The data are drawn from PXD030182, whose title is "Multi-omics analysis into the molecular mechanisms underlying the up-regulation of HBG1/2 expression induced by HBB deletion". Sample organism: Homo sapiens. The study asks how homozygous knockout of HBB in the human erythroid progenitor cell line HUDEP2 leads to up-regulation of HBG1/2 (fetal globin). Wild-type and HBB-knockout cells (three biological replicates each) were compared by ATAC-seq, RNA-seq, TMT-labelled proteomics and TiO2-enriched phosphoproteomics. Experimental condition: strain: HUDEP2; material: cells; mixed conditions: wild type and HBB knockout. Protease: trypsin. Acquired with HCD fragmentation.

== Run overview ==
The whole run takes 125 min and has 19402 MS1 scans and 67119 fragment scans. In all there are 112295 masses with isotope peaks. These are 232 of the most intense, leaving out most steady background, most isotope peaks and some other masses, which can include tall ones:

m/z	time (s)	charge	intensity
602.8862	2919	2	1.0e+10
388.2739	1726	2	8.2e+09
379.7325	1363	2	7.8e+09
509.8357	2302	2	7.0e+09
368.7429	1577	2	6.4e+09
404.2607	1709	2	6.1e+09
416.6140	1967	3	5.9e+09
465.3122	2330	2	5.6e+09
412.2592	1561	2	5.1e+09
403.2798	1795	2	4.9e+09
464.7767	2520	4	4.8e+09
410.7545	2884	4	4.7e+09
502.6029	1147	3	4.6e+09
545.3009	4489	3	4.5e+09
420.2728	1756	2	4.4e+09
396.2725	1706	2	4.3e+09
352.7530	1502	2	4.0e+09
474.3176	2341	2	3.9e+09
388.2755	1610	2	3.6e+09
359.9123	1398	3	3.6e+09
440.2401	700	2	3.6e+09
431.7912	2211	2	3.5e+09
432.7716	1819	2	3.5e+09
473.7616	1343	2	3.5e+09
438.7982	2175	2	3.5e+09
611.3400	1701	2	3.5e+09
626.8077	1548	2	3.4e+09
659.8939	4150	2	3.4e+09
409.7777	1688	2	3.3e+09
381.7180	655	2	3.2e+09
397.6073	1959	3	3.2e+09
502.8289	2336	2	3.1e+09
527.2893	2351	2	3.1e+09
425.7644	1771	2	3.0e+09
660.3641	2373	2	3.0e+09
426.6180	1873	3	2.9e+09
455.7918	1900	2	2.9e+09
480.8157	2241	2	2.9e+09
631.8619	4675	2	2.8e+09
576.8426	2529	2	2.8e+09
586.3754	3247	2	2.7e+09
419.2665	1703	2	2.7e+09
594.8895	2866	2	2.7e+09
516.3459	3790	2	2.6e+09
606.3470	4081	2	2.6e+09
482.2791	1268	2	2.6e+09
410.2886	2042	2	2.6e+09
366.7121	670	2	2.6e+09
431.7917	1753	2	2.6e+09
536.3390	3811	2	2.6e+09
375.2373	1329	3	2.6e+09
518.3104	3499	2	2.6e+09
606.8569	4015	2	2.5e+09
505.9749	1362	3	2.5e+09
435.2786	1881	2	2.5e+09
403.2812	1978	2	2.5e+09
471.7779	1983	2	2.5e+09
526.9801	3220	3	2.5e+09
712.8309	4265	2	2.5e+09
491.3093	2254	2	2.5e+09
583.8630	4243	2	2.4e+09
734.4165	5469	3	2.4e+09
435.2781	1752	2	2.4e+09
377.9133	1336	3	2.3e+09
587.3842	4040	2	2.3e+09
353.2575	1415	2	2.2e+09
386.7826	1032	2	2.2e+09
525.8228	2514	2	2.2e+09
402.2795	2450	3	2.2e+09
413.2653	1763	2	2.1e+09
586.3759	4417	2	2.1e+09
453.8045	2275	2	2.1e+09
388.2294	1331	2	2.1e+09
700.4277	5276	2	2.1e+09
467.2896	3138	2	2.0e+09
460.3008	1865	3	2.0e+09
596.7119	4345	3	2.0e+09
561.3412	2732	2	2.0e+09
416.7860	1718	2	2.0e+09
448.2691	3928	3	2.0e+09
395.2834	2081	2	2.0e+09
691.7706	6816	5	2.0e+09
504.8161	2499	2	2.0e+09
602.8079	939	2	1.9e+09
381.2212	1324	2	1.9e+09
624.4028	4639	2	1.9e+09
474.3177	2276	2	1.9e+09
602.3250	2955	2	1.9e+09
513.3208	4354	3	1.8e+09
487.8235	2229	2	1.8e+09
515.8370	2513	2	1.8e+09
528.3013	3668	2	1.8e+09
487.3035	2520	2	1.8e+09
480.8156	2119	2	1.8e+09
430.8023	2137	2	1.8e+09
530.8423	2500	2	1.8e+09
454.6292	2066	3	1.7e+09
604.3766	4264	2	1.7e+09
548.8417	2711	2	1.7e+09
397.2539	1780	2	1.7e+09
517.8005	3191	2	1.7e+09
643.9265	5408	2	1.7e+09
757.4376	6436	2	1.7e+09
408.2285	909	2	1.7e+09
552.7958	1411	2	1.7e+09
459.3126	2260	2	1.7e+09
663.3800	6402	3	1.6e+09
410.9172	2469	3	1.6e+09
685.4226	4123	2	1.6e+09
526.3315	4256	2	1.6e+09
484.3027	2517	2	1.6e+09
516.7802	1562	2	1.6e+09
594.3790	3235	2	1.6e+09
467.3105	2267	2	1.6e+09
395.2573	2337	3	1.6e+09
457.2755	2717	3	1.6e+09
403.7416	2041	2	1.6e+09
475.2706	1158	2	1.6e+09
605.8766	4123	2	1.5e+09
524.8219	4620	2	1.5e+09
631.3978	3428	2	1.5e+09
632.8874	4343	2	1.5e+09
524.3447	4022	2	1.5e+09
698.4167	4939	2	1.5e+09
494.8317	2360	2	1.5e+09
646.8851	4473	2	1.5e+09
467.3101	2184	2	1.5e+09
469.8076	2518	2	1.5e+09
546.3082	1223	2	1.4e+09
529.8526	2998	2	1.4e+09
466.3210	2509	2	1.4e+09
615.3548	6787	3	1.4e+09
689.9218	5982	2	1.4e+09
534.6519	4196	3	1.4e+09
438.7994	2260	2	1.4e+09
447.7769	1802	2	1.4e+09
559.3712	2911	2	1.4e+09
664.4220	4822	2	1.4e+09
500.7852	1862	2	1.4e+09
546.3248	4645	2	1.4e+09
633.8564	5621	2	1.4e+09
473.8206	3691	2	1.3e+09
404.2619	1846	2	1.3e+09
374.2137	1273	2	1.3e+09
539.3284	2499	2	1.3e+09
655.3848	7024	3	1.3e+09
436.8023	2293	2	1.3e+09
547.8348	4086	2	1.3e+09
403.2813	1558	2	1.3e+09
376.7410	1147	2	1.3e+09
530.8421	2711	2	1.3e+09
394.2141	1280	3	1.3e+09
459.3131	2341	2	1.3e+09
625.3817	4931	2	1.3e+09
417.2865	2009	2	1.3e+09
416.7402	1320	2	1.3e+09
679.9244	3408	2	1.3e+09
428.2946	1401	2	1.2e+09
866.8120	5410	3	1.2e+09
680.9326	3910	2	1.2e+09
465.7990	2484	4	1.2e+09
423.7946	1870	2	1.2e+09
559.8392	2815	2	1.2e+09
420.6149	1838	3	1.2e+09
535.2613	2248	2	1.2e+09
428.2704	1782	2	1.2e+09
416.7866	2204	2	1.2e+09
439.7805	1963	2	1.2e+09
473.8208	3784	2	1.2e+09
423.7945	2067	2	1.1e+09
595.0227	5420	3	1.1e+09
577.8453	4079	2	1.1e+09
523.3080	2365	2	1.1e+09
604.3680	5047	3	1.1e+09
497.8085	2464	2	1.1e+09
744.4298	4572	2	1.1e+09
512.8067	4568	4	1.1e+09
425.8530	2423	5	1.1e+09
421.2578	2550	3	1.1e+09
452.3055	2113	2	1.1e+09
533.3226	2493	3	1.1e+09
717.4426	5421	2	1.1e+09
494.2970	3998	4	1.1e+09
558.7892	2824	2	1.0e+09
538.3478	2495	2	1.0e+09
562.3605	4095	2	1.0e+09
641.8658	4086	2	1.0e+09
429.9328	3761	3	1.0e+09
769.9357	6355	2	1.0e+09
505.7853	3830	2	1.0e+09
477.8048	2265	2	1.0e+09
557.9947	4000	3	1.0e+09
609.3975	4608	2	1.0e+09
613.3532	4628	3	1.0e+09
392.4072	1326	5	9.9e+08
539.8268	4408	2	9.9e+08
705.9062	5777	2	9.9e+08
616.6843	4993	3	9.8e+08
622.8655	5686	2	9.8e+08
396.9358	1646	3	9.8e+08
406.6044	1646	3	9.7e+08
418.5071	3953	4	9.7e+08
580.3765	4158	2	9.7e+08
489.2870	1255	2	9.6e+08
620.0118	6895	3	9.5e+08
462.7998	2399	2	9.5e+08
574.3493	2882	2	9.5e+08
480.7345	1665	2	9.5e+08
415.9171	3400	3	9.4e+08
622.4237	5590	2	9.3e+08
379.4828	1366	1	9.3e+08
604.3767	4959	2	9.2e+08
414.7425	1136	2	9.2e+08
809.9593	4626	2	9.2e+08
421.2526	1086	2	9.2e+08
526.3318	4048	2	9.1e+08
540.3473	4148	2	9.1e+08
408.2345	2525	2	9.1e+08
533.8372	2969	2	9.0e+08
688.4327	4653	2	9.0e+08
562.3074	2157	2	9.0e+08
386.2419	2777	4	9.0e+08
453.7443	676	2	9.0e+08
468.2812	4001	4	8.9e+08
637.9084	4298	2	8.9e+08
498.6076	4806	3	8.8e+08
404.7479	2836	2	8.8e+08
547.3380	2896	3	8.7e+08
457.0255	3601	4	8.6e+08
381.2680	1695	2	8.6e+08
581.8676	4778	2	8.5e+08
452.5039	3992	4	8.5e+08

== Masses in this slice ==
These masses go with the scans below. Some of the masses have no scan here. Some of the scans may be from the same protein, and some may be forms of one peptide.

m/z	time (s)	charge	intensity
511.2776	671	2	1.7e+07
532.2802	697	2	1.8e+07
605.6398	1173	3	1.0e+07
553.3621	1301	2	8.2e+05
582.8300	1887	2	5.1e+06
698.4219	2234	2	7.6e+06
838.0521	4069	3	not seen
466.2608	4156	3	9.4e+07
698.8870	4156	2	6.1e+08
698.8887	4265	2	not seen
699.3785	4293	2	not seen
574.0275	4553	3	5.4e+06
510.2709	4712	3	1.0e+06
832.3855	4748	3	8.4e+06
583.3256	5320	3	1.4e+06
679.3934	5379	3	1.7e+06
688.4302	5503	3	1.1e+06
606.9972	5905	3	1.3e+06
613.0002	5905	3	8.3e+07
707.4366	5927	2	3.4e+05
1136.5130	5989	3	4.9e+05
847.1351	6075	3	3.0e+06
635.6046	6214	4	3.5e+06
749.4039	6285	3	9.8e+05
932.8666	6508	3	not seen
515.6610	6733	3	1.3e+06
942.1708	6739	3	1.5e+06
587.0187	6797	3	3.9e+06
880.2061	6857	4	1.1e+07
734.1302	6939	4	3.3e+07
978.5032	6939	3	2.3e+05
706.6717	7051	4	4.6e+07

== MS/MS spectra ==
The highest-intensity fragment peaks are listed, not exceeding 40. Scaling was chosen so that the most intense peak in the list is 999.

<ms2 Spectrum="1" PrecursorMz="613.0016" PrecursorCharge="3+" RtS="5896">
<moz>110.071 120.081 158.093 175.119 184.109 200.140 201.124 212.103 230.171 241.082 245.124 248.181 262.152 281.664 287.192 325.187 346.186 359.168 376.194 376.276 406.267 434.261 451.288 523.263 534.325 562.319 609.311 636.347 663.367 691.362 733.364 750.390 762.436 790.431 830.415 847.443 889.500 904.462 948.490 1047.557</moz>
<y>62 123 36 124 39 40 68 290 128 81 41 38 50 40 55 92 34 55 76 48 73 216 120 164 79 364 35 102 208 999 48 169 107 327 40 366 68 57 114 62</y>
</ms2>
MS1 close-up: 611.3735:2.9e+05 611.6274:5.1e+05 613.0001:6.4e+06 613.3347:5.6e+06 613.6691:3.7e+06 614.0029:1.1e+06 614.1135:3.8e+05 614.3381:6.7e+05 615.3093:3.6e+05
What each peak is: [(120.081, "imm F"), (158.093, "y1-NH3+"), (175.119, "y1+"), (184.109, "internal PN-CO"), (201.124, "internal VT"), (212.103, "internal PN"), (230.171, "cleaved tag"), (245.124, "y2-NH3+"), (262.152, "y2+"), (287.192, "b1+"), (325.187, "internal PNI"), (359.168, "y3-NH3+"), (376.194, "y3+"), (406.267, "a2+"), (434.261, "b2+"), (523.263, "y4+"), (534.325, "a3+"), (562.319, "b3+"), (636.347, "y5+"), (663.367, "a4+"), (691.362, "b4+"), (733.364, "y6-NH3+"), (750.390, "y6+"), (762.436, "a5+"), (790.431, "b5+"), (830.415, "y7-NH3+"), (847.443, "y7+"), (889.500, "b6+"), (948.490, "y8+"), (1047.557, "y9+")]
Assignment: [+229.1629]-GFQEVVTPNIFNSR (prob. 0.99)
Protein: Threonine--tRNA ligase 1, cytoplasmic (TARS1, P26639)

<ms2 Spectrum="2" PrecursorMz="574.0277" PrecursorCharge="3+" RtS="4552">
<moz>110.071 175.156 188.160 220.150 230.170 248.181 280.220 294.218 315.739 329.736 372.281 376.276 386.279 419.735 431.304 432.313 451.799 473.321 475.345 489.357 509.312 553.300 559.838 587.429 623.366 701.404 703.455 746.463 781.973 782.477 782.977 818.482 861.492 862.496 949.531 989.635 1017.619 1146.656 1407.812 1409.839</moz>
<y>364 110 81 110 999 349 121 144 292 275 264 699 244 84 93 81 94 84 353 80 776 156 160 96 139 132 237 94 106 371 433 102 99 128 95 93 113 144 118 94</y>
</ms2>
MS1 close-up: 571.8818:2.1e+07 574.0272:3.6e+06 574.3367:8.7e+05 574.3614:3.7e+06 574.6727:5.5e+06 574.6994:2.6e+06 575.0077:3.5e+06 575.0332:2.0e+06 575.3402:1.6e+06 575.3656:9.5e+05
What each peak is: [(230.170, "cleaved tag"), (294.218, "b1++"), (329.736, "b2++"), (376.276, "y1+"), (386.279, "b3++"), (451.799, "b4++"), (475.345, "y2+"), (509.312, "b5++"), (587.429, "b1+"), (623.366, "b7++"), (703.455, "y4+"), (818.482, "y5+"), (949.531, "y6+"), (1017.619, "b5+"), (1146.656, "b6+")]
Assignment: [+229.1629]-K[+229.1629]ALMDEVVK[+229.1629] (prob. 0.99)
Protein: Phosphoglycerate kinase 1 (PGK1, P00558)

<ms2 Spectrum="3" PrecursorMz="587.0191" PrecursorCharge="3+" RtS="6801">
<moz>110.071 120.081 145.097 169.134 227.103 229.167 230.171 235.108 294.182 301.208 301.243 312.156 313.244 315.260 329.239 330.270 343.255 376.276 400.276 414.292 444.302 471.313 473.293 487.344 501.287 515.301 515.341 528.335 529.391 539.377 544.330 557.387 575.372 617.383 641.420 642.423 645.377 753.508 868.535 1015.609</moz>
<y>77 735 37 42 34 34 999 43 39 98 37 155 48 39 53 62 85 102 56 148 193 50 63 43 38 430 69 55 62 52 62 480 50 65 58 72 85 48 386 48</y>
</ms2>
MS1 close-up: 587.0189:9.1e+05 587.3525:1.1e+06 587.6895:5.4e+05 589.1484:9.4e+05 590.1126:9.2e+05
What each peak is: [(120.081, "imm F"), (230.171, "cleaved tag"), (312.156, "internal PVD"), (315.260, "a1+"), (343.255, "b1+"), (376.276, "y1+"), (444.302, "b2+"), (473.293, "y2+"), (529.391, "a3+"), (539.377, "b3-H2O+"), (544.330, "y3+"), (557.387, "b3+"), (645.377, "y4+"), (753.508, "b5+"), (868.535, "b6+"), (1015.609, "b7+")]
Assignment: [+229.1629]-ITLPVDFVTAD[-18.0106]K[+229.1629] (prob. 0.90)
Protein: Phosphoglycerate kinase 1 (PGK1, P00558)

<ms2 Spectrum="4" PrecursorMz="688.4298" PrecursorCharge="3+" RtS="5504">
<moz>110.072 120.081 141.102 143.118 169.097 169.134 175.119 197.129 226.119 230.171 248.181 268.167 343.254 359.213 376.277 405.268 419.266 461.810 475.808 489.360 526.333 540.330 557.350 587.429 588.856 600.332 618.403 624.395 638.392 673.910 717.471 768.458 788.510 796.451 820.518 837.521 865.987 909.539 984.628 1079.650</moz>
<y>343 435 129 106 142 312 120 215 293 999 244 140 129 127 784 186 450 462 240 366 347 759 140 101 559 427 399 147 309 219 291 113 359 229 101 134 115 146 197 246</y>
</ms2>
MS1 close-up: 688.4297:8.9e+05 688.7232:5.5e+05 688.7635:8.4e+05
What each peak is: [(169.134, "internal PV-CO"), (197.129, "internal PV"), (230.171, "cleaved tag"), (268.167, "internal PVA"), (376.277, "y1+"), (419.266, "b3++"), (475.808, "b4++"), (489.360, "y2+"), (540.330, "b5++"), (587.429, "b1+"), (588.856, "b6++"), (618.403, "y3+"), (638.392, "b7++"), (673.910, "b8++"), (717.471, "y4+"), (788.510, "y5+"), (837.521, "b3+"), (984.628, "y7+"), (1079.650, "b5+")]
Assignment: [+229.1629]-K[+229.1629]YSLEPVAVELK[+229.1629] (prob. 0.99)
Protein: Phosphoglycerate kinase 1 (PGK1, P00558)

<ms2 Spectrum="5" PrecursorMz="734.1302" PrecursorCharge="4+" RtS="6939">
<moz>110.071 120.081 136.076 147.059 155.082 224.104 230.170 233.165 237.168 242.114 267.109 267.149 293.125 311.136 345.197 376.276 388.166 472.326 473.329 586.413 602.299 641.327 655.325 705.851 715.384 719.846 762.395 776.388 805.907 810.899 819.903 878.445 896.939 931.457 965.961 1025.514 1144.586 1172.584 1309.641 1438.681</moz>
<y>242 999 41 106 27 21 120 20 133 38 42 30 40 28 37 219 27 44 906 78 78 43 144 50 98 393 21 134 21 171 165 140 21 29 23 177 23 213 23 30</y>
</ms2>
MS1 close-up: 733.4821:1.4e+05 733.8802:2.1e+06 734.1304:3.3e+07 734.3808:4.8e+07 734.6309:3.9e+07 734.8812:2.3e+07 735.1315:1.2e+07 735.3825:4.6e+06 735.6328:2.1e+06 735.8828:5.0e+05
What each peak is: [(110.071, "imm H"), (120.081, "imm F"), (136.076, "imm Y"), (155.082, "internal PG"), (224.104, "internal SPG-H2O"), (230.170, "cleaved tag"), (237.168, "y2++"), (242.114, "internal SPG"), (267.109, "internal HE"), (345.197, "b1+"), (376.276, "y1+"), (473.329, "y2+"), (586.413, "y3+"), (602.299, "b3+"), (655.325, "b8++"), (715.384, "b4+"), (719.846, "b9++"), (776.388, "b10++"), (810.899, "b11-H2O++"), (819.903, "b11++"), (878.445, "b5+"), (896.939, "b13++"), (931.457, "b14-H2O++"), (1025.514, "b6+"), (1144.586, "a7+"), (1172.584, "b7+"), (1309.641, "b8+"), (1438.681, "b9+")]
Assignment: [+229.1629]-DQELYFFHELSPGSC[+71.0371]FFLPK[+229.1629] (prob. 0.90)
Protein: Threonine--tRNA ligase 1, cytoplasmic (TARS1, P26639)

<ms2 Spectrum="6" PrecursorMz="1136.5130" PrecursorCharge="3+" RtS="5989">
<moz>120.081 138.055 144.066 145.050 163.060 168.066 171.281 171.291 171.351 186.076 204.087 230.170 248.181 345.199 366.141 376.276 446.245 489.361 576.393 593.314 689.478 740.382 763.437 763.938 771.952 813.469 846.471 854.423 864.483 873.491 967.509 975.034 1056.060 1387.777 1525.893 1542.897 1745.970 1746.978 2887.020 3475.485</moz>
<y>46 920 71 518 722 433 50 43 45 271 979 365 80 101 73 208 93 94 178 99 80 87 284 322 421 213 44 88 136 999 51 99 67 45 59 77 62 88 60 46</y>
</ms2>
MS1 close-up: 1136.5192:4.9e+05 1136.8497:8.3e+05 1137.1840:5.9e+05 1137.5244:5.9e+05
What each peak is: [(120.081, "imm F"), (138.055, "HexNAc fragment oxonium"), (144.066, "HexNAc fragment oxonium"), (168.066, "HexNAc-2H2O oxonium"), (186.076, "HexNAc-H2O oxonium"), (204.087, "HexNAc oxonium"), (230.170, "cleaved tag"), (345.199, "b1+"), (366.141, "HexHexNAc oxonium"), (376.276, "y1+"), (446.245, "b2+"), (489.361, "y2+"), (576.393, "y3+"), (593.314, "b3+"), (689.478, "y4+"), (740.382, "b4+"), (771.952, "Y0++"), (854.423, "b5+"), (873.491, "Y1++"), (967.509, "b6+"), (975.034, "Y2++"), (1056.060, "Y3++"), (1542.897, "Y0+"), (1745.970, "Y1+"), (1746.978, "Y1+ M+1")]
Assignment: [+229.1629]-DTFFN[+1864.6342]LSLK[+229.1629] (prob. 0.90)
Protein: N-acetyllactosaminide beta-1,3-N-acetylglucosaminyltransferase 2 (B3GNT2, Q9NY97)

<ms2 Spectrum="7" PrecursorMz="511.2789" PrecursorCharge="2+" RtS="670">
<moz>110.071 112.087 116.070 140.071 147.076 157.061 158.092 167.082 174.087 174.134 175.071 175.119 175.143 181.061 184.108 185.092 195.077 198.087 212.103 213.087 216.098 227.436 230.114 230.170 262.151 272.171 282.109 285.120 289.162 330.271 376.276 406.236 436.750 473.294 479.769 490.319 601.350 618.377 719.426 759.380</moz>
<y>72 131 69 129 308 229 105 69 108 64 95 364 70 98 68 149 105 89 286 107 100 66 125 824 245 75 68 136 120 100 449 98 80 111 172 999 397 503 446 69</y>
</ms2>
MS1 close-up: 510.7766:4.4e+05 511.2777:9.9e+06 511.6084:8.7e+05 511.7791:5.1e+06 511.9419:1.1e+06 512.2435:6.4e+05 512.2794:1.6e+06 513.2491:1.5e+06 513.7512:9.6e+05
What each peak is: nothing assigned
Assignment: no confident match

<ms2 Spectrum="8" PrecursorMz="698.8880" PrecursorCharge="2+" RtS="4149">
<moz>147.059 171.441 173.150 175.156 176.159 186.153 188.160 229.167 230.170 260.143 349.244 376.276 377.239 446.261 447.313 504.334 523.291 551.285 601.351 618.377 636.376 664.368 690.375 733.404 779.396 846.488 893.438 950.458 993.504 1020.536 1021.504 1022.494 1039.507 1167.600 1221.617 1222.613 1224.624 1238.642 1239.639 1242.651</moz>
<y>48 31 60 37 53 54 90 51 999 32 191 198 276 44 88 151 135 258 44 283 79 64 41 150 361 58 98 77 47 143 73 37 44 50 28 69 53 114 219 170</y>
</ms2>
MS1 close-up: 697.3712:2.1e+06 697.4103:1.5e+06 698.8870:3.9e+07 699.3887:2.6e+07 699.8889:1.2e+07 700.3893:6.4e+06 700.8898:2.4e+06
What each peak is: [(230.170, "cleaved tag"), (349.244, "a1+"), (376.276, "y1+"), (377.239, "b1+"), (447.313, "y2+"), (504.334, "y3+"), (523.291, "a2+"), (551.285, "b2+"), (601.351, "y4-NH3+"), (618.377, "y4+"), (636.376, "a3+"), (664.368, "b3+"), (690.375, "precursor-NH3++"), (733.404, "y5+"), (779.396, "b4+"), (846.488, "y6+"), (893.438, "b5+"), (950.458, "b6+"), (993.504, "a7+"), (1020.536, "y7+"), (1021.504, "b7+")]
Assignment: [+229.1629]-FC[+71.0371]LDNGAK[+229.1629] (prob. 0.90)
Protein: Phosphoglycerate kinase 1 (PGK1, P00558)

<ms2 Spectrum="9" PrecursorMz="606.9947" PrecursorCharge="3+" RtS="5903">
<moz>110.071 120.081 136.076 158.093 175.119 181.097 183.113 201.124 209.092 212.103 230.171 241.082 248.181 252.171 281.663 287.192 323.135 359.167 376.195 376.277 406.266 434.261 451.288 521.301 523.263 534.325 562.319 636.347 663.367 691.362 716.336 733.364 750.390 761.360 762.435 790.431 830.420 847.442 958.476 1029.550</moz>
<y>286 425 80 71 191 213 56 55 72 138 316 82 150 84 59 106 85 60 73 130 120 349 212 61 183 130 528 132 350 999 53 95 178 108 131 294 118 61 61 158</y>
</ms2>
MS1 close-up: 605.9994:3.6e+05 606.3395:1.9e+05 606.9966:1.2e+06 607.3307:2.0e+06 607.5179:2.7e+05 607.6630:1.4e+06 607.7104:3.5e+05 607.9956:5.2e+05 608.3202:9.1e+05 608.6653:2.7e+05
Relative to scan 1, the neutral mass is about 18.02 Da lighter. Shared peaks include that scan's b4+, b5+, y1+, y3+, y4+, y5+, y6+ and y7+. Shifted by that mass: that scan's y9+ to 1029.550.
What each peak is: [(120.081, "imm F"), (158.093, "y1-NH3+"), (175.119, "y1+"), (181.097, "internal T[-18.0106]P"), (183.113, "internal VT[-18.0106]"), (212.103, "internal PN"), (230.171, "cleaved tag"), (287.192, "b1+"), (359.167, "y3-NH3+"), (376.195, "y3+"), (406.266, "a2+"), (434.261, "b2+"), (523.263, "y4+"), (534.325, "a3+"), (562.319, "b3+"), (636.347, "y5+"), (663.367, "a4+"), (691.362, "b4+"), (733.364, "y6-NH3+"), (750.390, "y6+"), (762.435, "a5+"), (790.431, "b5+"), (830.420, "y7-NH3+"), (847.442, "y7+"), (1029.550, "y9+")]
Assignment: [+229.1629]-GFQEVVT[-18.0106]PNIFNSR (prob. 0.90)
Protein: Threonine--tRNA ligase 1, cytoplasmic (TARS1, P26639)

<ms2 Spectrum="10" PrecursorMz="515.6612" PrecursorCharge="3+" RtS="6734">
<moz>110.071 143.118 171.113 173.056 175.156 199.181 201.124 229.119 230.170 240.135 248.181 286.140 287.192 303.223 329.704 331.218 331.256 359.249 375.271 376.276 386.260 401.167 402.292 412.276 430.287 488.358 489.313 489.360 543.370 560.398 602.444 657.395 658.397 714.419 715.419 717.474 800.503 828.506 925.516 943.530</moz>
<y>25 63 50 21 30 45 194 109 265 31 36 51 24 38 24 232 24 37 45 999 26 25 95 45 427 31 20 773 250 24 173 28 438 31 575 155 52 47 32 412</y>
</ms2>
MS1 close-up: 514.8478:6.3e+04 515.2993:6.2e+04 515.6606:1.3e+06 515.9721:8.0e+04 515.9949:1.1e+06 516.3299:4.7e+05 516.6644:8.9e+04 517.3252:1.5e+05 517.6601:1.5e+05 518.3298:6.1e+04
What each peak is: [(143.118, "internal GL-CO"), (171.113, "internal GL"), (173.056, "internal DG"), (201.124, "internal ID-CO"), (229.119, "internal ID"), (230.170, "cleaved tag"), (286.140, "internal IDG"), (303.223, "a1+"), (331.218, "b1+"), (359.249, "y1-NH3+"), (376.276, "y1+"), (401.167, "internal DGLD"), (402.292, "a2+"), (412.276, "b2-H2O+"), (430.287, "b2+"), (489.360, "y2+"), (543.370, "b3+"), (602.444, "y3+"), (658.397, "b4+"), (715.419, "b5+"), (717.474, "y4+"), (800.503, "a6+"), (828.506, "b6+"), (925.516, "b7-H2O+"), (943.530, "b7+")]
Assignment: [+229.1629]-TVIDGLDLLK[+229.1629] (prob. 0.99)
Protein: Nonsense-mediated mRNA decay factor SMG5 (SMG5, Q9UPR3)

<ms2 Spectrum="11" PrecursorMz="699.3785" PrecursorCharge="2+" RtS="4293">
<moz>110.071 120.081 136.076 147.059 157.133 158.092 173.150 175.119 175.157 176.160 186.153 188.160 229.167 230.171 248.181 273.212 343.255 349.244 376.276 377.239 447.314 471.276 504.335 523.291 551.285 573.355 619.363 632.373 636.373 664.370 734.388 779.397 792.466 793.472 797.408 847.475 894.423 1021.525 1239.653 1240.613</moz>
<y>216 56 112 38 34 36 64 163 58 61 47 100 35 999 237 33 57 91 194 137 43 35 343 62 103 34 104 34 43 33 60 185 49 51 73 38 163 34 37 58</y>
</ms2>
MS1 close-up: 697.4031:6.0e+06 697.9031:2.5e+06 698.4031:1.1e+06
Relative to scan 8, the neutral mass is about 0.98 Da heavier. Shared peaks include scan 8's b1+, b2+, b3+, b4+, y1+, y2+ and y3+. Moved by the same mass: scan 8's b5+ to 894.423, y4+ to 619.363, y5+ to 734.388, y6+ to 847.475, y7+ to 1021.525.
What each peak is: [(120.081, "imm F"), (230.171, "cleaved tag"), (349.244, "a1+"), (376.276, "y1+"), (377.239, "b1+"), (447.314, "y2+"), (504.335, "y3+"), (523.291, "a2+"), (551.285, "b2+"), (619.363, "y4+"), (636.373, "a3+"), (664.370, "b3+"), (734.388, "y5+"), (779.397, "b4+"), (847.475, "y6+"), (894.423, "b5+"), (1021.525, "y7+")]
Assignment: [+229.1629]-FC[+71.0371]LDN[+0.9840]GAK[+229.1629] (prob. 0.90)
Protein: Phosphoglycerate kinase 1 (PGK1, P00558)

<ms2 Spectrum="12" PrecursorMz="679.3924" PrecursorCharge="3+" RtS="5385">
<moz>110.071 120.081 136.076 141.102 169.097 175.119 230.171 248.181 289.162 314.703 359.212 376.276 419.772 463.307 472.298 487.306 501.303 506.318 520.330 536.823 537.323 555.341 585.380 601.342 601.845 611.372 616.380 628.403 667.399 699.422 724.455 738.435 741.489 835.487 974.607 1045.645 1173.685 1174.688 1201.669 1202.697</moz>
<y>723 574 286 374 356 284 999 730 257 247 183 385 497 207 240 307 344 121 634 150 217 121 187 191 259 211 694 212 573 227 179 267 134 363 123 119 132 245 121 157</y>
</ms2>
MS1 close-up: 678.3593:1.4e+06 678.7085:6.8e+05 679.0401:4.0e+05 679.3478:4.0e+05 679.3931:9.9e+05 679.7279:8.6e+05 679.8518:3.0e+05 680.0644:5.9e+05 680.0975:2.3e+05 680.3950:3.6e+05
What each peak is: [(120.081, "imm F"), (136.076, "imm Y"), (141.102, "internal PA-CO"), (169.097, "internal PA"), (230.171, "cleaved tag"), (314.703, "b3++"), (376.276, "y1+"), (419.772, "b5++"), (463.307, "y2+"), (501.303, "b6++"), (520.330, "y3+"), (536.823, "b7++"), (601.342, "b8++"), (601.845, "b8++ M+1"), (611.372, "b3-NH3+"), (628.403, "b3+"), (667.399, "y4+"), (724.455, "b4-NH3+"), (738.435, "y5+"), (741.489, "b4+"), (835.487, "y6+"), (1173.685, "a8+"), (1201.669, "b8+")]
Assignment: [+229.1629]-RIELPYAEPAFGSK[+229.1629] (prob. 0.99)
Protein: Putative pre-mRNA-splicing factor ATP-dependent RNA helicase DHX32 (DHX32, Q7L7V1)

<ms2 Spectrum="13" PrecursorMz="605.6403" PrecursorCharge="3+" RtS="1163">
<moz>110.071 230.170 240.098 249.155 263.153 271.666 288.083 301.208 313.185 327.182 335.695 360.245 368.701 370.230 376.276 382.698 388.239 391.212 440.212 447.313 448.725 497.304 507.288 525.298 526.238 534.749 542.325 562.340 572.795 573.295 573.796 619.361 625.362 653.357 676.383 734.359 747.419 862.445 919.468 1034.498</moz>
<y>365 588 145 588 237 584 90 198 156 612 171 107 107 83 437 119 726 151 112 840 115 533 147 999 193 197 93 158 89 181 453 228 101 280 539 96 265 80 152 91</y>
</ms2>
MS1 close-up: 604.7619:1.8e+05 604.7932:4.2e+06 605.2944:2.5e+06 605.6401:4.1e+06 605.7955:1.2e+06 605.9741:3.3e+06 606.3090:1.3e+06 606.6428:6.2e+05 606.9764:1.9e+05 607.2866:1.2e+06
What each peak is: [(110.071, "imm H"), (230.170, "cleaved tag"), (263.153, "b3++"), (288.083, "internal N[+0.9840]GD"), (301.208, "b1+"), (327.182, "b4++"), (360.245, "a2+"), (370.230, "b2-H2O+"), (376.276, "y1+"), (382.698, "b5-NH3++"), (388.239, "b2+"), (391.212, "b5++"), (440.212, "b6-NH3++"), (447.313, "y2+"), (448.725, "b6++"), (497.304, "a3+"), (507.288, "b3-H2O+"), (525.298, "b3+"), (526.238, "b8-NH3++"), (534.749, "b8++"), (562.340, "y3+"), (619.361, "y4+"), (625.362, "a4+"), (653.357, "b4+"), (676.383, "y5+"), (747.419, "y6+"), (862.445, "y7+"), (919.468, "y8+"), (1034.498, "y9+")]
Assignment: [+229.1629]-ASHQQN[+0.9840]GDAGGDAK[+229.1629] (prob. 0.99)
Protein: Pseudouridylate synthase RPUSD2 (RPUSD2, Q8IZ73)

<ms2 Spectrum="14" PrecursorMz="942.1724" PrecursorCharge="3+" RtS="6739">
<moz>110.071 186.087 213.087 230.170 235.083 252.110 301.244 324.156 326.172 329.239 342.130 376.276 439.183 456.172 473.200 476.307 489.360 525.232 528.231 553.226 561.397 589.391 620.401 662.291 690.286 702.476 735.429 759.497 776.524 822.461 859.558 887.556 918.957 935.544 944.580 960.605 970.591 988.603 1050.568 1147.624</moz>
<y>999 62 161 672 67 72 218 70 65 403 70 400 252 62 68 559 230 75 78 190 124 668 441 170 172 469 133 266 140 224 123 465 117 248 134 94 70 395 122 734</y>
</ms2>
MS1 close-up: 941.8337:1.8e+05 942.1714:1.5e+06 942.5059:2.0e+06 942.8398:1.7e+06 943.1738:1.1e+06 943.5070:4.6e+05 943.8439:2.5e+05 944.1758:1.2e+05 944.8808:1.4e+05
What each peak is: [(110.071, "imm H"), (186.087, "internal GQ"), (213.087, "internal PD"), (230.170, "cleaved tag"), (252.110, "internal NH"), (301.244, "a1+"), (324.156, "internal PPE"), (326.172, "internal PDL"), (329.239, "b1+"), (342.130, "internal PED"), (376.276, "y1+"), (439.183, "internal PPED"), (456.172, "internal PEDN"), (476.307, "b2+"), (489.360, "y2+"), (528.231, "internal PDLSD"), (553.226, "internal PPEDN"), (561.397, "a3+"), (589.391, "b3+"), (620.401, "y3+"), (690.286, "internal PPEDNH"), (702.476, "b4+"), (735.429, "y4+"), (759.497, "b5+"), (822.461, "y5+"), (859.558, "a6+"), (887.556, "b6+"), (918.957, "y14++"), (935.544, "y6+"), (960.605, "a7+"), (970.591, "b7-H2O+"), (988.603, "b7+"), (1050.568, "y7+"), (1147.624, "y8+")]
Assignment: [+229.1629]-VFLLGQTPPEDNHPDLSDMLK[+229.1629] (prob. 0.99)
Protein: N-acetyllactosaminide beta-1,3-N-acetylglucosaminyltransferase 2 (B3GNT2, Q9NY97)

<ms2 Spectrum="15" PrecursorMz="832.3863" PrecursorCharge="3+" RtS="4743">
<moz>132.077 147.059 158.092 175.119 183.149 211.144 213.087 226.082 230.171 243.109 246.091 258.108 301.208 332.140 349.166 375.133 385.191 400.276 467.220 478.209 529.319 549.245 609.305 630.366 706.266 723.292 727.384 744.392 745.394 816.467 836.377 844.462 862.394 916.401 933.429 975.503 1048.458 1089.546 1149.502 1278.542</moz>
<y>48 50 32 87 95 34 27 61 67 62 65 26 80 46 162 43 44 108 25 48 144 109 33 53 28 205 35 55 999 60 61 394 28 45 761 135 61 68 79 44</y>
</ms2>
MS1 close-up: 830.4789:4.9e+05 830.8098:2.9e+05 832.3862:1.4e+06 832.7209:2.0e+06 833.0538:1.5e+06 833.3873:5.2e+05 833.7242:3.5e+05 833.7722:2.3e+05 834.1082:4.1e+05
What each peak is: [(158.092, "y1-NH3+"), (175.119, "y1+"), (183.149, "internal PL-CO"), (211.144, "internal PL"), (213.087, "internal DP"), (230.171, "cleaved tag"), (243.109, "internal NQ"), (246.091, "internal MN"), (258.108, "internal QE"), (301.208, "b1+"), (332.140, "y2-NH3+"), (349.166, "y2+"), (375.133, "internal C[+71.0371]AE"), (385.191, "internal PLC[+71.0371]"), (400.276, "b2+"), (467.220, "y7++"), (478.209, "y3+"), (529.319, "b3+"), (549.245, "y4+"), (630.366, "b4+"), (706.266, "y5-NH3+"), (723.292, "y5+"), (727.384, "b5-H2O+"), (745.394, "b5+"), (816.467, "a6+"), (836.377, "y6+"), (844.462, "b6+"), (916.401, "y7-NH3+"), (933.429, "y7+"), (975.503, "b7+"), (1048.458, "y8+"), (1089.546, "b8+"), (1149.502, "y9+"), (1278.542, "y10+")]
Assignment: [+229.1629]-AVETDVMNQETDPLC[+71.0371]AEC[+71.0371]R (prob. 0.90)
Protein: Pseudouridylate synthase RPUSD2 (RPUSD2, Q8IZ73)

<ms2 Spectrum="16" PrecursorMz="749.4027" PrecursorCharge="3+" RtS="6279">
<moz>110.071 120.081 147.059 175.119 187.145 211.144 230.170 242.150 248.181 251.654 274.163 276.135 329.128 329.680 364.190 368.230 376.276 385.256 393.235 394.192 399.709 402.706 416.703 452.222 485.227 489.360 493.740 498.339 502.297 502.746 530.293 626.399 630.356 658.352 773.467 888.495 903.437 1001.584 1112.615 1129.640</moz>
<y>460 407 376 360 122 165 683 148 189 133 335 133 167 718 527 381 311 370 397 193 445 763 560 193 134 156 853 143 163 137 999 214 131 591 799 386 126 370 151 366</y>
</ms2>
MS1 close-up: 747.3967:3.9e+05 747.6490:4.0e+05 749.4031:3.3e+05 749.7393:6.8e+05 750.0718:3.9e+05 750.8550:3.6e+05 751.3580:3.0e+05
What each peak is: [(110.071, "imm H"), (120.081, "imm F"), (175.119, "y1+"), (211.144, "internal LP"), (230.170, "cleaved tag"), (242.150, "internal IQ"), (276.135, "internal FQ"), (329.680, "b3++"), (368.230, "y3-NH3+"), (385.256, "y3+"), (393.235, "b1+"), (416.703, "b4++"), (452.222, "b5++"), (493.740, "b6-H2O++"), (498.339, "y4+"), (502.297, "a2+"), (502.746, "b6++"), (530.293, "b2+"), (626.399, "y5+"), (630.356, "a3+"), (658.352, "b3+"), (773.467, "y6+"), (888.495, "y7+"), (903.437, "b5+"), (1001.584, "y8+"), (1112.615, "y9-NH3+"), (1129.640, "y9+")]
Assignment: [+229.1629]-YHQC[+71.0371]ATIQLDFQLPIR (prob. 0.90)
Protein: Threonine--tRNA ligase 1, cytoplasmic (TARS1, P26639) (or a close relative)

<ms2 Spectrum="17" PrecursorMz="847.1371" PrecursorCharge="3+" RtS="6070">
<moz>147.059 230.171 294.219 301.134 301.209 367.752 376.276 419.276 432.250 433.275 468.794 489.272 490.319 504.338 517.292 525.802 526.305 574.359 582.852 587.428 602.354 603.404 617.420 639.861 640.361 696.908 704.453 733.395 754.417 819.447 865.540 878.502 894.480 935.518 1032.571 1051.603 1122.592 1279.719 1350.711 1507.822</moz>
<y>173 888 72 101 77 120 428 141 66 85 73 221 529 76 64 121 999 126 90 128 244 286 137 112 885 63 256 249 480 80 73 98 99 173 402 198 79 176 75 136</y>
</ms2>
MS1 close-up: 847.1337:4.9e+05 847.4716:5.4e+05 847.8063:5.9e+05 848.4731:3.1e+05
What each peak is: [(230.171, "cleaved tag"), (294.219, "b1++"), (367.752, "b2++"), (376.276, "y1+"), (433.275, "b3++"), (468.794, "b4++"), (490.319, "y2+"), (526.305, "b5++"), (582.852, "b6++"), (587.428, "b1+"), (603.404, "y3+"), (640.361, "b7++"), (696.908, "b8++"), (704.453, "y4+"), (754.417, "b9++"), (865.540, "b3+"), (878.502, "y5+"), (935.518, "y6+"), (1032.571, "y7+"), (1051.603, "b5+"), (1279.719, "b7+"), (1507.822, "b9+")]
Assignment: [+229.1629]-K[+229.1629]FMADIDLDPGC[+71.0371]TLNK[+229.1629] (prob. 0.90)
Protein: Threonine--tRNA ligase 1, cytoplasmic (TARS1, P26639)

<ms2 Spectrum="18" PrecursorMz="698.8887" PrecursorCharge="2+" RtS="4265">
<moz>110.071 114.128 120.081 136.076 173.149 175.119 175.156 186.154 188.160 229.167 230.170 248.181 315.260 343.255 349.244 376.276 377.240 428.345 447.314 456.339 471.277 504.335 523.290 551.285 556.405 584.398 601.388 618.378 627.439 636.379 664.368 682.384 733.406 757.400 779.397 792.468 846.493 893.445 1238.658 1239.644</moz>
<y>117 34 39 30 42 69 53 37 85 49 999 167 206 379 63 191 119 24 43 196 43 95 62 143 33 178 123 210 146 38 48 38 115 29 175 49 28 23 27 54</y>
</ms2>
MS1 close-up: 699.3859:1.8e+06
The same precursor as scan 8, but 2 min later. Recurring here: scan 8's b4+, b5+, y1+, y2+, y3+, y4+, y5+ and y6+.
What each peak is: [(120.081, "imm F"), (230.170, "cleaved tag"), (349.244, "a1+"), (376.276, "y1+"), (377.240, "b1+"), (447.314, "y2+"), (504.335, "y3+"), (523.290, "a2+"), (551.285, "b2+"), (618.378, "y4+"), (636.379, "a3+"), (664.368, "b3+"), (733.406, "y5+"), (779.397, "b4+"), (846.493, "y6+"), (893.445, "b5+")]
Assignment: [+229.1629]-FC[+71.0371]LDNGAK[+229.1629] (prob. 0.90)
Protein: Phosphoglycerate kinase 1 (PGK1, P00558)

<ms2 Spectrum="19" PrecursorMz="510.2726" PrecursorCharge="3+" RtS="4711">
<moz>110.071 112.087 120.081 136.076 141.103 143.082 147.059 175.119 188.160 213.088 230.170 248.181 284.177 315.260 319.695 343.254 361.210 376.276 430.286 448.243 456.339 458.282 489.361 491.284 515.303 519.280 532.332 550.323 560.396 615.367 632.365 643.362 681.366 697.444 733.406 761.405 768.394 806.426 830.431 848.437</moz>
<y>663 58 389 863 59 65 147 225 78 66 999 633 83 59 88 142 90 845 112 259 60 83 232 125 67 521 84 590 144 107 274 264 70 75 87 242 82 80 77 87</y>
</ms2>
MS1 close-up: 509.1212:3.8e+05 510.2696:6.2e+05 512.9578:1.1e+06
What each peak is: nothing assigned
Assignment: no peptide assigned

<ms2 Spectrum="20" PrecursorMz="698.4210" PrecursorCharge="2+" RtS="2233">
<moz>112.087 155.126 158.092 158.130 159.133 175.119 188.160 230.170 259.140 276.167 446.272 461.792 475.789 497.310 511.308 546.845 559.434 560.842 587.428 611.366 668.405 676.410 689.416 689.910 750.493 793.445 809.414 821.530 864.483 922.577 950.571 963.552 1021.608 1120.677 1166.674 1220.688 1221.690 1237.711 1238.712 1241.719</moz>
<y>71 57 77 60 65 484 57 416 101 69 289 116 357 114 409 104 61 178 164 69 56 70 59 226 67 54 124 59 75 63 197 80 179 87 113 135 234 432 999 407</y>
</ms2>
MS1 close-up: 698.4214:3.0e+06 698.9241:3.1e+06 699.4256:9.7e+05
What each peak is: [(112.087, "imm R-NH3"), (158.092, "y1-NH3+"), (175.119, "y1+"), (230.170, "cleaved tag"), (259.140, "y2-NH3+"), (276.167, "y2+"), (446.272, "y4+"), (475.789, "b4++"), (511.308, "b5++"), (559.434, "a1+"), (560.842, "b6++"), (587.428, "b1+"), (611.366, "b7++"), (689.416, "precursor-H2O++"), (689.910, "precursor-NH3++"), (750.493, "b2+"), (809.414, "y7+"), (821.530, "b3+"), (922.577, "a4+"), (950.571, "b4+"), (1021.608, "b5+"), (1120.677, "b6+")]
Assignment: [+229.1629]-K[+229.1629]YAEAVTR (prob. 0.99)
Protein: Phosphoglycerate kinase 1 (PGK1, P00558)

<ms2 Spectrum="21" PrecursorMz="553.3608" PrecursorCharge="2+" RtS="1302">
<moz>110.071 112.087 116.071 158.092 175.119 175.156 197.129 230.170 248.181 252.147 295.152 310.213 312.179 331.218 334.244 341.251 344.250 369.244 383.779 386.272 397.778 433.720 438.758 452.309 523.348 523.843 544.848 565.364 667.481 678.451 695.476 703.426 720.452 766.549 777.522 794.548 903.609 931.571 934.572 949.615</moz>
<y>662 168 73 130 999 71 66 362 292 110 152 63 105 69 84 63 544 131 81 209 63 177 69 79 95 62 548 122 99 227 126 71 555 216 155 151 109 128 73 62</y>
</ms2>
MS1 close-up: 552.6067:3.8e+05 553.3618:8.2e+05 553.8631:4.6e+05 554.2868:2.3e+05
What each peak is: [(110.071, "imm H"), (112.087, "imm R-NH3"), (158.092, "y1-NH3+"), (175.119, "y1+"), (197.129, "internal PV"), (230.170, "cleaved tag"), (295.152, "y2-NH3+"), (310.213, "internal PVI"), (312.179, "y2+"), (386.272, "b1+"), (397.778, "b5++"), (544.848, "precursor-NH3++"), (565.364, "b3-NH3+"), (667.481, "a4+"), (678.451, "b4-NH3+"), (695.476, "b4+"), (703.426, "y6-NH3+"), (720.452, "y6+"), (766.549, "a5+"), (777.522, "b5-NH3+"), (794.548, "b5+")]
Assignment: [+229.1629]-RPVIVHR (prob. 0.95)
Protein: Threonine--tRNA ligase 1, cytoplasmic (TARS1, P26639)

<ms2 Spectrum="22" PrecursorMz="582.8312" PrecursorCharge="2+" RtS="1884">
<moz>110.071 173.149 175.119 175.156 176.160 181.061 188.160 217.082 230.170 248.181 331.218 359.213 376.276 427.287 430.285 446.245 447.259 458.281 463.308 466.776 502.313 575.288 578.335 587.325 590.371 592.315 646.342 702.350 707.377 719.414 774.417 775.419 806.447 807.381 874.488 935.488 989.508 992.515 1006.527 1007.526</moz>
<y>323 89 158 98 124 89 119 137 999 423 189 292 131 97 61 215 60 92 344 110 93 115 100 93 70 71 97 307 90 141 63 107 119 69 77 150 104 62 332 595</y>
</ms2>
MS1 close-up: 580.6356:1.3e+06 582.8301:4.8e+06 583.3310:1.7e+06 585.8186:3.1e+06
What each peak is: [(175.119, "y1+"), (230.170, "cleaved tag"), (331.218, "b1+"), (446.245, "y3+"), (719.414, "b5+")]
Assignment: [+229.1629]-TTSSLDRR (prob. 0.10); [+229.1629]-EVGVGFATR (prob. 0.10)
Another sequence also explains some of the peaks.
Protein: Endothelin-converting enzyme 2 (ECE2, P0DPD6) (or a close relative), if the peptide is right

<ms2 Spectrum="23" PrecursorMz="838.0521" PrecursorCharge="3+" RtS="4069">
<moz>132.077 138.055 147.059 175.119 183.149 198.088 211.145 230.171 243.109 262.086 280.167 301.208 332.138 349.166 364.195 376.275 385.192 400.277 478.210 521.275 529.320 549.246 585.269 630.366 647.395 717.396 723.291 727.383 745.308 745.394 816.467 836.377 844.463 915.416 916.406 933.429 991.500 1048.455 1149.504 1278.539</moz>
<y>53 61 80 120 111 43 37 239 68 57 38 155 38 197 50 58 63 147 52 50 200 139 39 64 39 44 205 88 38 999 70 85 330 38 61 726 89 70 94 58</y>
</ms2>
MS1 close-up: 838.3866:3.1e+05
What each peak is: [(175.119, "y1+"), (183.149, "internal PL-CO"), (211.145, "internal PL"), (230.171, "cleaved tag"), (243.109, "internal NQ"), (262.086, "internal M[+15.9949]N"), (301.208, "b1+"), (332.138, "y2-NH3+"), (349.166, "y2+"), (385.192, "internal PLC[+71.0371]"), (400.277, "b2+"), (478.210, "y3+"), (529.320, "b3+"), (549.246, "y4+"), (585.269, "internal PLC[+71.0371]AE"), (630.366, "b4+"), (717.396, "a5+"), (723.291, "y5+"), (727.383, "b5-H2O+"), (745.394, "b5+"), (816.467, "a6+"), (836.377, "y6+"), (844.463, "b6+"), (915.416, "y7-H2O+"), (916.406, "y7-NH3+"), (933.429, "y7+"), (991.500, "b7+"), (1048.455, "y8+"), (1149.504, "y9+"), (1278.539, "y10+")]
Assignment: [+229.1629]-AVETDVM[+15.9949]NQETDPLC[+71.0371]AEC[+71.0371]R selected as M+1 (prob. 0.90)
Protein: Pseudouridylate synthase RPUSD2 (RPUSD2, Q8IZ73)

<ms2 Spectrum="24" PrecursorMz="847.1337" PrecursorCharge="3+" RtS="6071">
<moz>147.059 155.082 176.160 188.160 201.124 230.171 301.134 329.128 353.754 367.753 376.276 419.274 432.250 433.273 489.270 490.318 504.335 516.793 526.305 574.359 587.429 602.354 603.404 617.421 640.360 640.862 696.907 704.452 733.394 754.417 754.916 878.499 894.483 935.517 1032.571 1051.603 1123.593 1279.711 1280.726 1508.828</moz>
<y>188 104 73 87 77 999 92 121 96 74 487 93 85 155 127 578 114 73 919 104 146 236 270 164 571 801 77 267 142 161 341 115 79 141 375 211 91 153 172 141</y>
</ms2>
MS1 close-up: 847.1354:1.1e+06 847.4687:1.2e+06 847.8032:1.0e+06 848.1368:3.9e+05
Same precursor as scan 17 and at about the same time. Recurring here: scan 17's b9++, y1+, y2+, y3+, y4+, y5+, y6+ and y7+.
What each peak is: [(155.082, "internal PG"), (230.171, "cleaved tag"), (329.128, "internal PGC[+71.0371]"), (367.753, "b2++"), (376.276, "y1+"), (433.273, "b3++"), (490.318, "y2+"), (516.793, "y7++"), (526.305, "b5++"), (587.429, "b1+"), (603.404, "y3+"), (640.360, "b7++"), (640.862, "b7++ M+1"), (696.907, "b8++"), (704.452, "y4+"), (754.417, "b9++"), (878.499, "y5+"), (935.517, "y6+"), (1032.571, "y7+"), (1051.603, "b5+"), (1279.711, "b7+")]
Assignment: [+229.1629]-K[+229.1629]FMADIDLDPGC[+71.0371]TLNK[+229.1629] (prob. 0.90)
Protein: Threonine--tRNA ligase 1, cytoplasmic (TARS1, P26639)

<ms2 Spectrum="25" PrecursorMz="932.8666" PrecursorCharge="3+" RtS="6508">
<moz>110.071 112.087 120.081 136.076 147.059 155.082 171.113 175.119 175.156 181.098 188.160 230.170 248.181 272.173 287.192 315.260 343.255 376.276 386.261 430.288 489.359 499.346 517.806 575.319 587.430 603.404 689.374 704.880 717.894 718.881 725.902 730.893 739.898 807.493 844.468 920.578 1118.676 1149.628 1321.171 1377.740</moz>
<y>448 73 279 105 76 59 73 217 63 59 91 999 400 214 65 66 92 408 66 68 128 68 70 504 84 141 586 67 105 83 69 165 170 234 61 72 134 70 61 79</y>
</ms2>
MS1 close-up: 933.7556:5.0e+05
What each peak is: [(120.081, "imm F"), (171.113, "internal LG"), (230.170, "cleaved tag"), (376.276, "y1+"), (489.359, "y2+"), (517.806, "b5++"), (575.319, "b6++"), (587.430, "b1+"), (603.404, "y3+"), (689.374, "b8++"), (730.893, "b9-H2O++"), (739.898, "b9++"), (807.493, "y5+"), (920.578, "y6+"), (1118.676, "y8+"), (1149.628, "b6+"), (1377.740, "b8+")]
Assignment: [+229.1629]-K[+229.1629]FNGEDIDTISPTLGFNIK[+229.1629] (prob. 0.99)
Protein: ADP-ribosylation factor-like protein 2 (ARL2, P36404)

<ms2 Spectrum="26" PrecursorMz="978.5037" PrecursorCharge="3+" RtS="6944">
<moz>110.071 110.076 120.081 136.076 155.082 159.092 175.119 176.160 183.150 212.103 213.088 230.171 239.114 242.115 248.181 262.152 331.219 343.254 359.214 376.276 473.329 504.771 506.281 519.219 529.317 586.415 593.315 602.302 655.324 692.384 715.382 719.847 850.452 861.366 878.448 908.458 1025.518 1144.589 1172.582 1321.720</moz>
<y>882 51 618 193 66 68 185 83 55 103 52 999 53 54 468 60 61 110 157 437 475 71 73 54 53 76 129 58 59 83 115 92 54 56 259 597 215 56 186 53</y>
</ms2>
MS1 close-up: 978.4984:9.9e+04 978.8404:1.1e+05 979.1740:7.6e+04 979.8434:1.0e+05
The same neutral mass as scan 5, at another charge and at about the same time. Recurring here: that scan's b5+, b6+, b7+, b8++, b9++, y1+, y2+ and y3+.
What each peak is: [(110.071, "imm H"), (120.081, "imm F"), (136.076, "imm Y"), (155.082, "internal PG"), (230.171, "cleaved tag"), (242.115, "internal SPG"), (376.276, "y1+"), (473.329, "y2+"), (586.415, "y3+"), (602.302, "b3+"), (655.324, "b8++"), (715.382, "b4+"), (719.847, "b9++"), (850.452, "a5+"), (878.448, "b5+"), (1025.518, "b6+"), (1144.589, "a7+"), (1172.582, "b7+")]
Assignment: [+229.1629]-DQELYFFHELSPGSC[+71.0371]FFLPK[+229.1629] (prob. 0.90)
Protein: Threonine--tRNA ligase 1, cytoplasmic (TARS1, P26639)

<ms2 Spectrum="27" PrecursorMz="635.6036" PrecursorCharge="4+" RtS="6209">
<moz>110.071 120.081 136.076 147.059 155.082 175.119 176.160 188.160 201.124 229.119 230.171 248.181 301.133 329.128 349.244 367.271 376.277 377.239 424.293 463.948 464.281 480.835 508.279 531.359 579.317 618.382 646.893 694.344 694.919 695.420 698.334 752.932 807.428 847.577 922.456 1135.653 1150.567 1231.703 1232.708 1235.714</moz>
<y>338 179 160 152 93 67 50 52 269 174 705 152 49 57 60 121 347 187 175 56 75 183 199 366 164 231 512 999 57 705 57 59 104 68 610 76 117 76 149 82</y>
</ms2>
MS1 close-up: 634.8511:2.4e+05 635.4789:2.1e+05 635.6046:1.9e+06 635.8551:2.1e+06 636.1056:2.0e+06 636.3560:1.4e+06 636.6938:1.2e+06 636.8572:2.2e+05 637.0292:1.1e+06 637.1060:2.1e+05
What each peak is: [(120.081, "imm F"), (155.082, "internal PG"), (201.124, "internal DI-CO"), (229.119, "internal DI"), (230.171, "cleaved tag"), (329.128, "internal PGC[+71.0371]"), (349.244, "a1+"), (367.271, "y2++"), (376.277, "y1+"), (377.239, "b1+"), (424.293, "y3++"), (463.948, "y8+++"), (464.281, "y8+++ M+1"), (480.835, "y4++"), (508.279, "b2+"), (531.359, "y5++"), (579.317, "b3+"), (618.382, "y6++"), (646.893, "y7++"), (694.344, "b4+"), (695.420, "y8++"), (752.932, "y9++"), (807.428, "b5+"), (847.577, "y3+"), (922.456, "b6+"), (1150.567, "b8+")]
Assignment: [+229.1629]-FMADIDLDPGC[+71.0371]TLNK[+229.1629]K[+229.1629] (prob. 0.90)
Protein: Threonine--tRNA ligase 1, cytoplasmic (TARS1, P26639)

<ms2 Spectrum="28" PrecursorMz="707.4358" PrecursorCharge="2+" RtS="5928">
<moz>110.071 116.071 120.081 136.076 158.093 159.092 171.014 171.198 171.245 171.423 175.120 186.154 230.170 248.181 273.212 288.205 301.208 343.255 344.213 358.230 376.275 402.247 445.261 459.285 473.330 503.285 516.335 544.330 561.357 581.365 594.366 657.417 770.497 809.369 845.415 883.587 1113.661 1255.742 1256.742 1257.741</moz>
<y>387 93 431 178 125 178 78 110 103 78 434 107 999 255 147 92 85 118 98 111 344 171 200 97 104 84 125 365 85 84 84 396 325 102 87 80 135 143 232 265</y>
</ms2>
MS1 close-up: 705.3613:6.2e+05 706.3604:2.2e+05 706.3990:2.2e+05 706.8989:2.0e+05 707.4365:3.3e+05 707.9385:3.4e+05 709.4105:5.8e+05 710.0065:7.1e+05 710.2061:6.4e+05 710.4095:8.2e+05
What each peak is: [(158.093, "y1-NH3+"), (175.120, "y1+"), (230.170, "cleaved tag"), (273.212, "a1+"), (288.205, "y2+"), (301.208, "b1+"), (358.230, "b2+"), (402.247, "y3+"), (445.261, "b3+"), (516.335, "a4+"), (544.330, "b4+"), (657.417, "b5+"), (770.497, "b6+"), (883.587, "b7+"), (1113.661, "y10+")]
Assignment: [+229.1629]-AGSVILLENLR (prob. 0.99)
Protein: Phosphoglycerate kinase 1 (PGK1, P00558)

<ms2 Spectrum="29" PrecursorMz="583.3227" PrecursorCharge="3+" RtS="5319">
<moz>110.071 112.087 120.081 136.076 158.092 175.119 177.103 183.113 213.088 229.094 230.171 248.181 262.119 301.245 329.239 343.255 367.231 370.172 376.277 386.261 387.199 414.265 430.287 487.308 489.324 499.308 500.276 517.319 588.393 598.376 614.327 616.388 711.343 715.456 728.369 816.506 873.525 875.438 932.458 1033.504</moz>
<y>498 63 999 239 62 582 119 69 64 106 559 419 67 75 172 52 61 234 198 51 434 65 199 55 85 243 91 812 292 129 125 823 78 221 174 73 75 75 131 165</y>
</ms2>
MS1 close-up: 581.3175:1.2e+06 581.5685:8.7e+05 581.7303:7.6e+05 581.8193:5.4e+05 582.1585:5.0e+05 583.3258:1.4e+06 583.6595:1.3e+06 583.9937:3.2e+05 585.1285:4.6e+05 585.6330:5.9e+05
What each peak is: [(112.087, "imm R-NH3"), (120.081, "imm F"), (158.092, "y1-NH3+"), (175.119, "y1+"), (213.088, "internal PD"), (229.094, "internal NN"), (230.171, "cleaved tag"), (262.119, "internal FN"), (301.245, "a1+"), (329.239, "b1+"), (370.172, "y3-NH3+"), (387.199, "y3+"), (430.287, "b2+"), (489.324, "a3+"), (499.308, "b3-H2O+"), (517.319, "b3+"), (588.393, "a4+"), (598.376, "b4-H2O+"), (614.327, "y5+"), (616.388, "b4+"), (711.343, "y6-NH3+"), (715.456, "b5+"), (728.369, "y6+"), (816.506, "b6+"), (873.525, "b7+"), (875.438, "y7+"), (932.458, "y8+"), (1033.504, "y9+")]
Assignment: [+229.1629]-VTSVVTGFNNLPDR (prob. 0.99)
Protein: N-acetyllactosaminide beta-1,3-N-acetylglucosaminyltransferase 2 (B3GNT2, Q9NY97)

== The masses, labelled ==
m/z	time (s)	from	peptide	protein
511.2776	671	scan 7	unassigned	-
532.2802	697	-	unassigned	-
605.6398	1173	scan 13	[+229.1629]-ASHQQN[+0.9840]GDAGGDAK[+229.1629]	RPUSD2
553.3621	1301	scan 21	[+229.1629]-RPVIVHR	TARS1
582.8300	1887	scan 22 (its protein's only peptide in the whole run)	[+229.1629]-TTSSLDRR (only a guess)	ECE2 (or a close relative), if the peptide is right (rests on one peptide)
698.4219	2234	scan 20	[+229.1629]-K[+229.1629]YAEAVTR	PGK1
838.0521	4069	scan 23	[+229.1629]-AVETDVM[+15.9949]NQETDPLC[+71.0371]AEC[+71.0371]R selected as M+1	RPUSD2
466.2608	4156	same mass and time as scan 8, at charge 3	[+229.1629]-FC[+71.0371]LDNGAK[+229.1629]	PGK1
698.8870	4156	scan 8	[+229.1629]-FC[+71.0371]LDNGAK[+229.1629]	PGK1
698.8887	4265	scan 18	[+229.1629]-FC[+71.0371]LDNGAK[+229.1629]	PGK1
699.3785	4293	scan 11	[+229.1629]-FC[+71.0371]LDN[+0.9840]GAK[+229.1629]	PGK1
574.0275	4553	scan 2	[+229.1629]-K[+229.1629]ALMDEVVK[+229.1629]	PGK1
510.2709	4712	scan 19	unassigned	-
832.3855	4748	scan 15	[+229.1629]-AVETDVMNQETDPLC[+71.0371]AEC[+71.0371]R	RPUSD2
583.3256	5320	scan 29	[+229.1629]-VTSVVTGFNNLPDR	B3GNT2
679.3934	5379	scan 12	[+229.1629]-RIELPYAEPAFGSK[+229.1629]	DHX32
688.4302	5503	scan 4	[+229.1629]-K[+229.1629]YSLEPVAVELK[+229.1629]	PGK1
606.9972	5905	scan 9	[+229.1629]-GFQEVVT[-18.0106]PNIFNSR	TARS1
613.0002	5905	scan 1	[+229.1629]-GFQEVVTPNIFNSR	TARS1
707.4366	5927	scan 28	[+229.1629]-AGSVILLENLR	PGK1
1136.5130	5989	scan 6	[+229.1629]-DTFFN[+1864.6342]LSLK[+229.1629]	B3GNT2
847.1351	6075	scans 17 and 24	[+229.1629]-K[+229.1629]FMADIDLDPGC[+71.0371]TLNK[+229.1629]	TARS1
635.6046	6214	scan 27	[+229.1629]-FMADIDLDPGC[+71.0371]TLNK[+229.1629]K[+229.1629]	TARS1
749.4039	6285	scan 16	[+229.1629]-YHQC[+71.0371]ATIQLDFQLPIR	TARS1 (or a close relative)
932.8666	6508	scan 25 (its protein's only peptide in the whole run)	[+229.1629]-K[+229.1629]FNGEDIDTISPTLGFNIK[+229.1629]	ARL2 (rests on one peptide)
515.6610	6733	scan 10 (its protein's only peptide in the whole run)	[+229.1629]-TVIDGLDLLK[+229.1629]	SMG5 (rests on one peptide)
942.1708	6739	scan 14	[+229.1629]-VFLLGQTPPEDNHPDLSDMLK[+229.1629]	B3GNT2
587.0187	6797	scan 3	[+229.1629]-ITLPVDFVTAD[-18.0106]K[+229.1629]	PGK1
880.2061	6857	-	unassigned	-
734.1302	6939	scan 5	[+229.1629]-DQELYFFHELSPGSC[+71.0371]FFLPK[+229.1629]	TARS1
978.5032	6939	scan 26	[+229.1629]-DQELYFFHELSPGSC[+71.0371]FFLPK[+229.1629]	TARS1
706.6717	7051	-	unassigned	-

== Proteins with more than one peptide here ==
- Scans 1, 5, 9, 16, 17, 21, 24, 26 and 27: 6 peptides of Threonine--tRNA ligase 1, cytoplasmic (TARS1, P26639). These scans cover residues 329-348, 368-381, 555-570, 585-591 and 645-661 of its 723 residues. 1 of the peptides could also come from a close relative.
- Scans 2, 3, 4, 8, 11, 18, 20 and 28: 6 peptides of Phosphoglycerate kinase 1 (PGK1, P00558). These scans cover residues 49-56, 75-86, 113-123, 280-291, 323-330 and 353-361 of its 417 residues.
- Scans 6, 14 and 29: 3 peptides of N-acetyllactosaminide beta-1,3-N-acetylglucosaminyltransferase 2 (B3GNT2, Q9NY97). These scans cover residues 102-115, 179-199 and 215-223 of its 397 residues.
- Scans 13, 15 and 23: 2 peptides of Pseudouridylate synthase RPUSD2 (RPUSD2, Q8IZ73). These scans cover residues 51-64 and 485-503 of its 545 residues.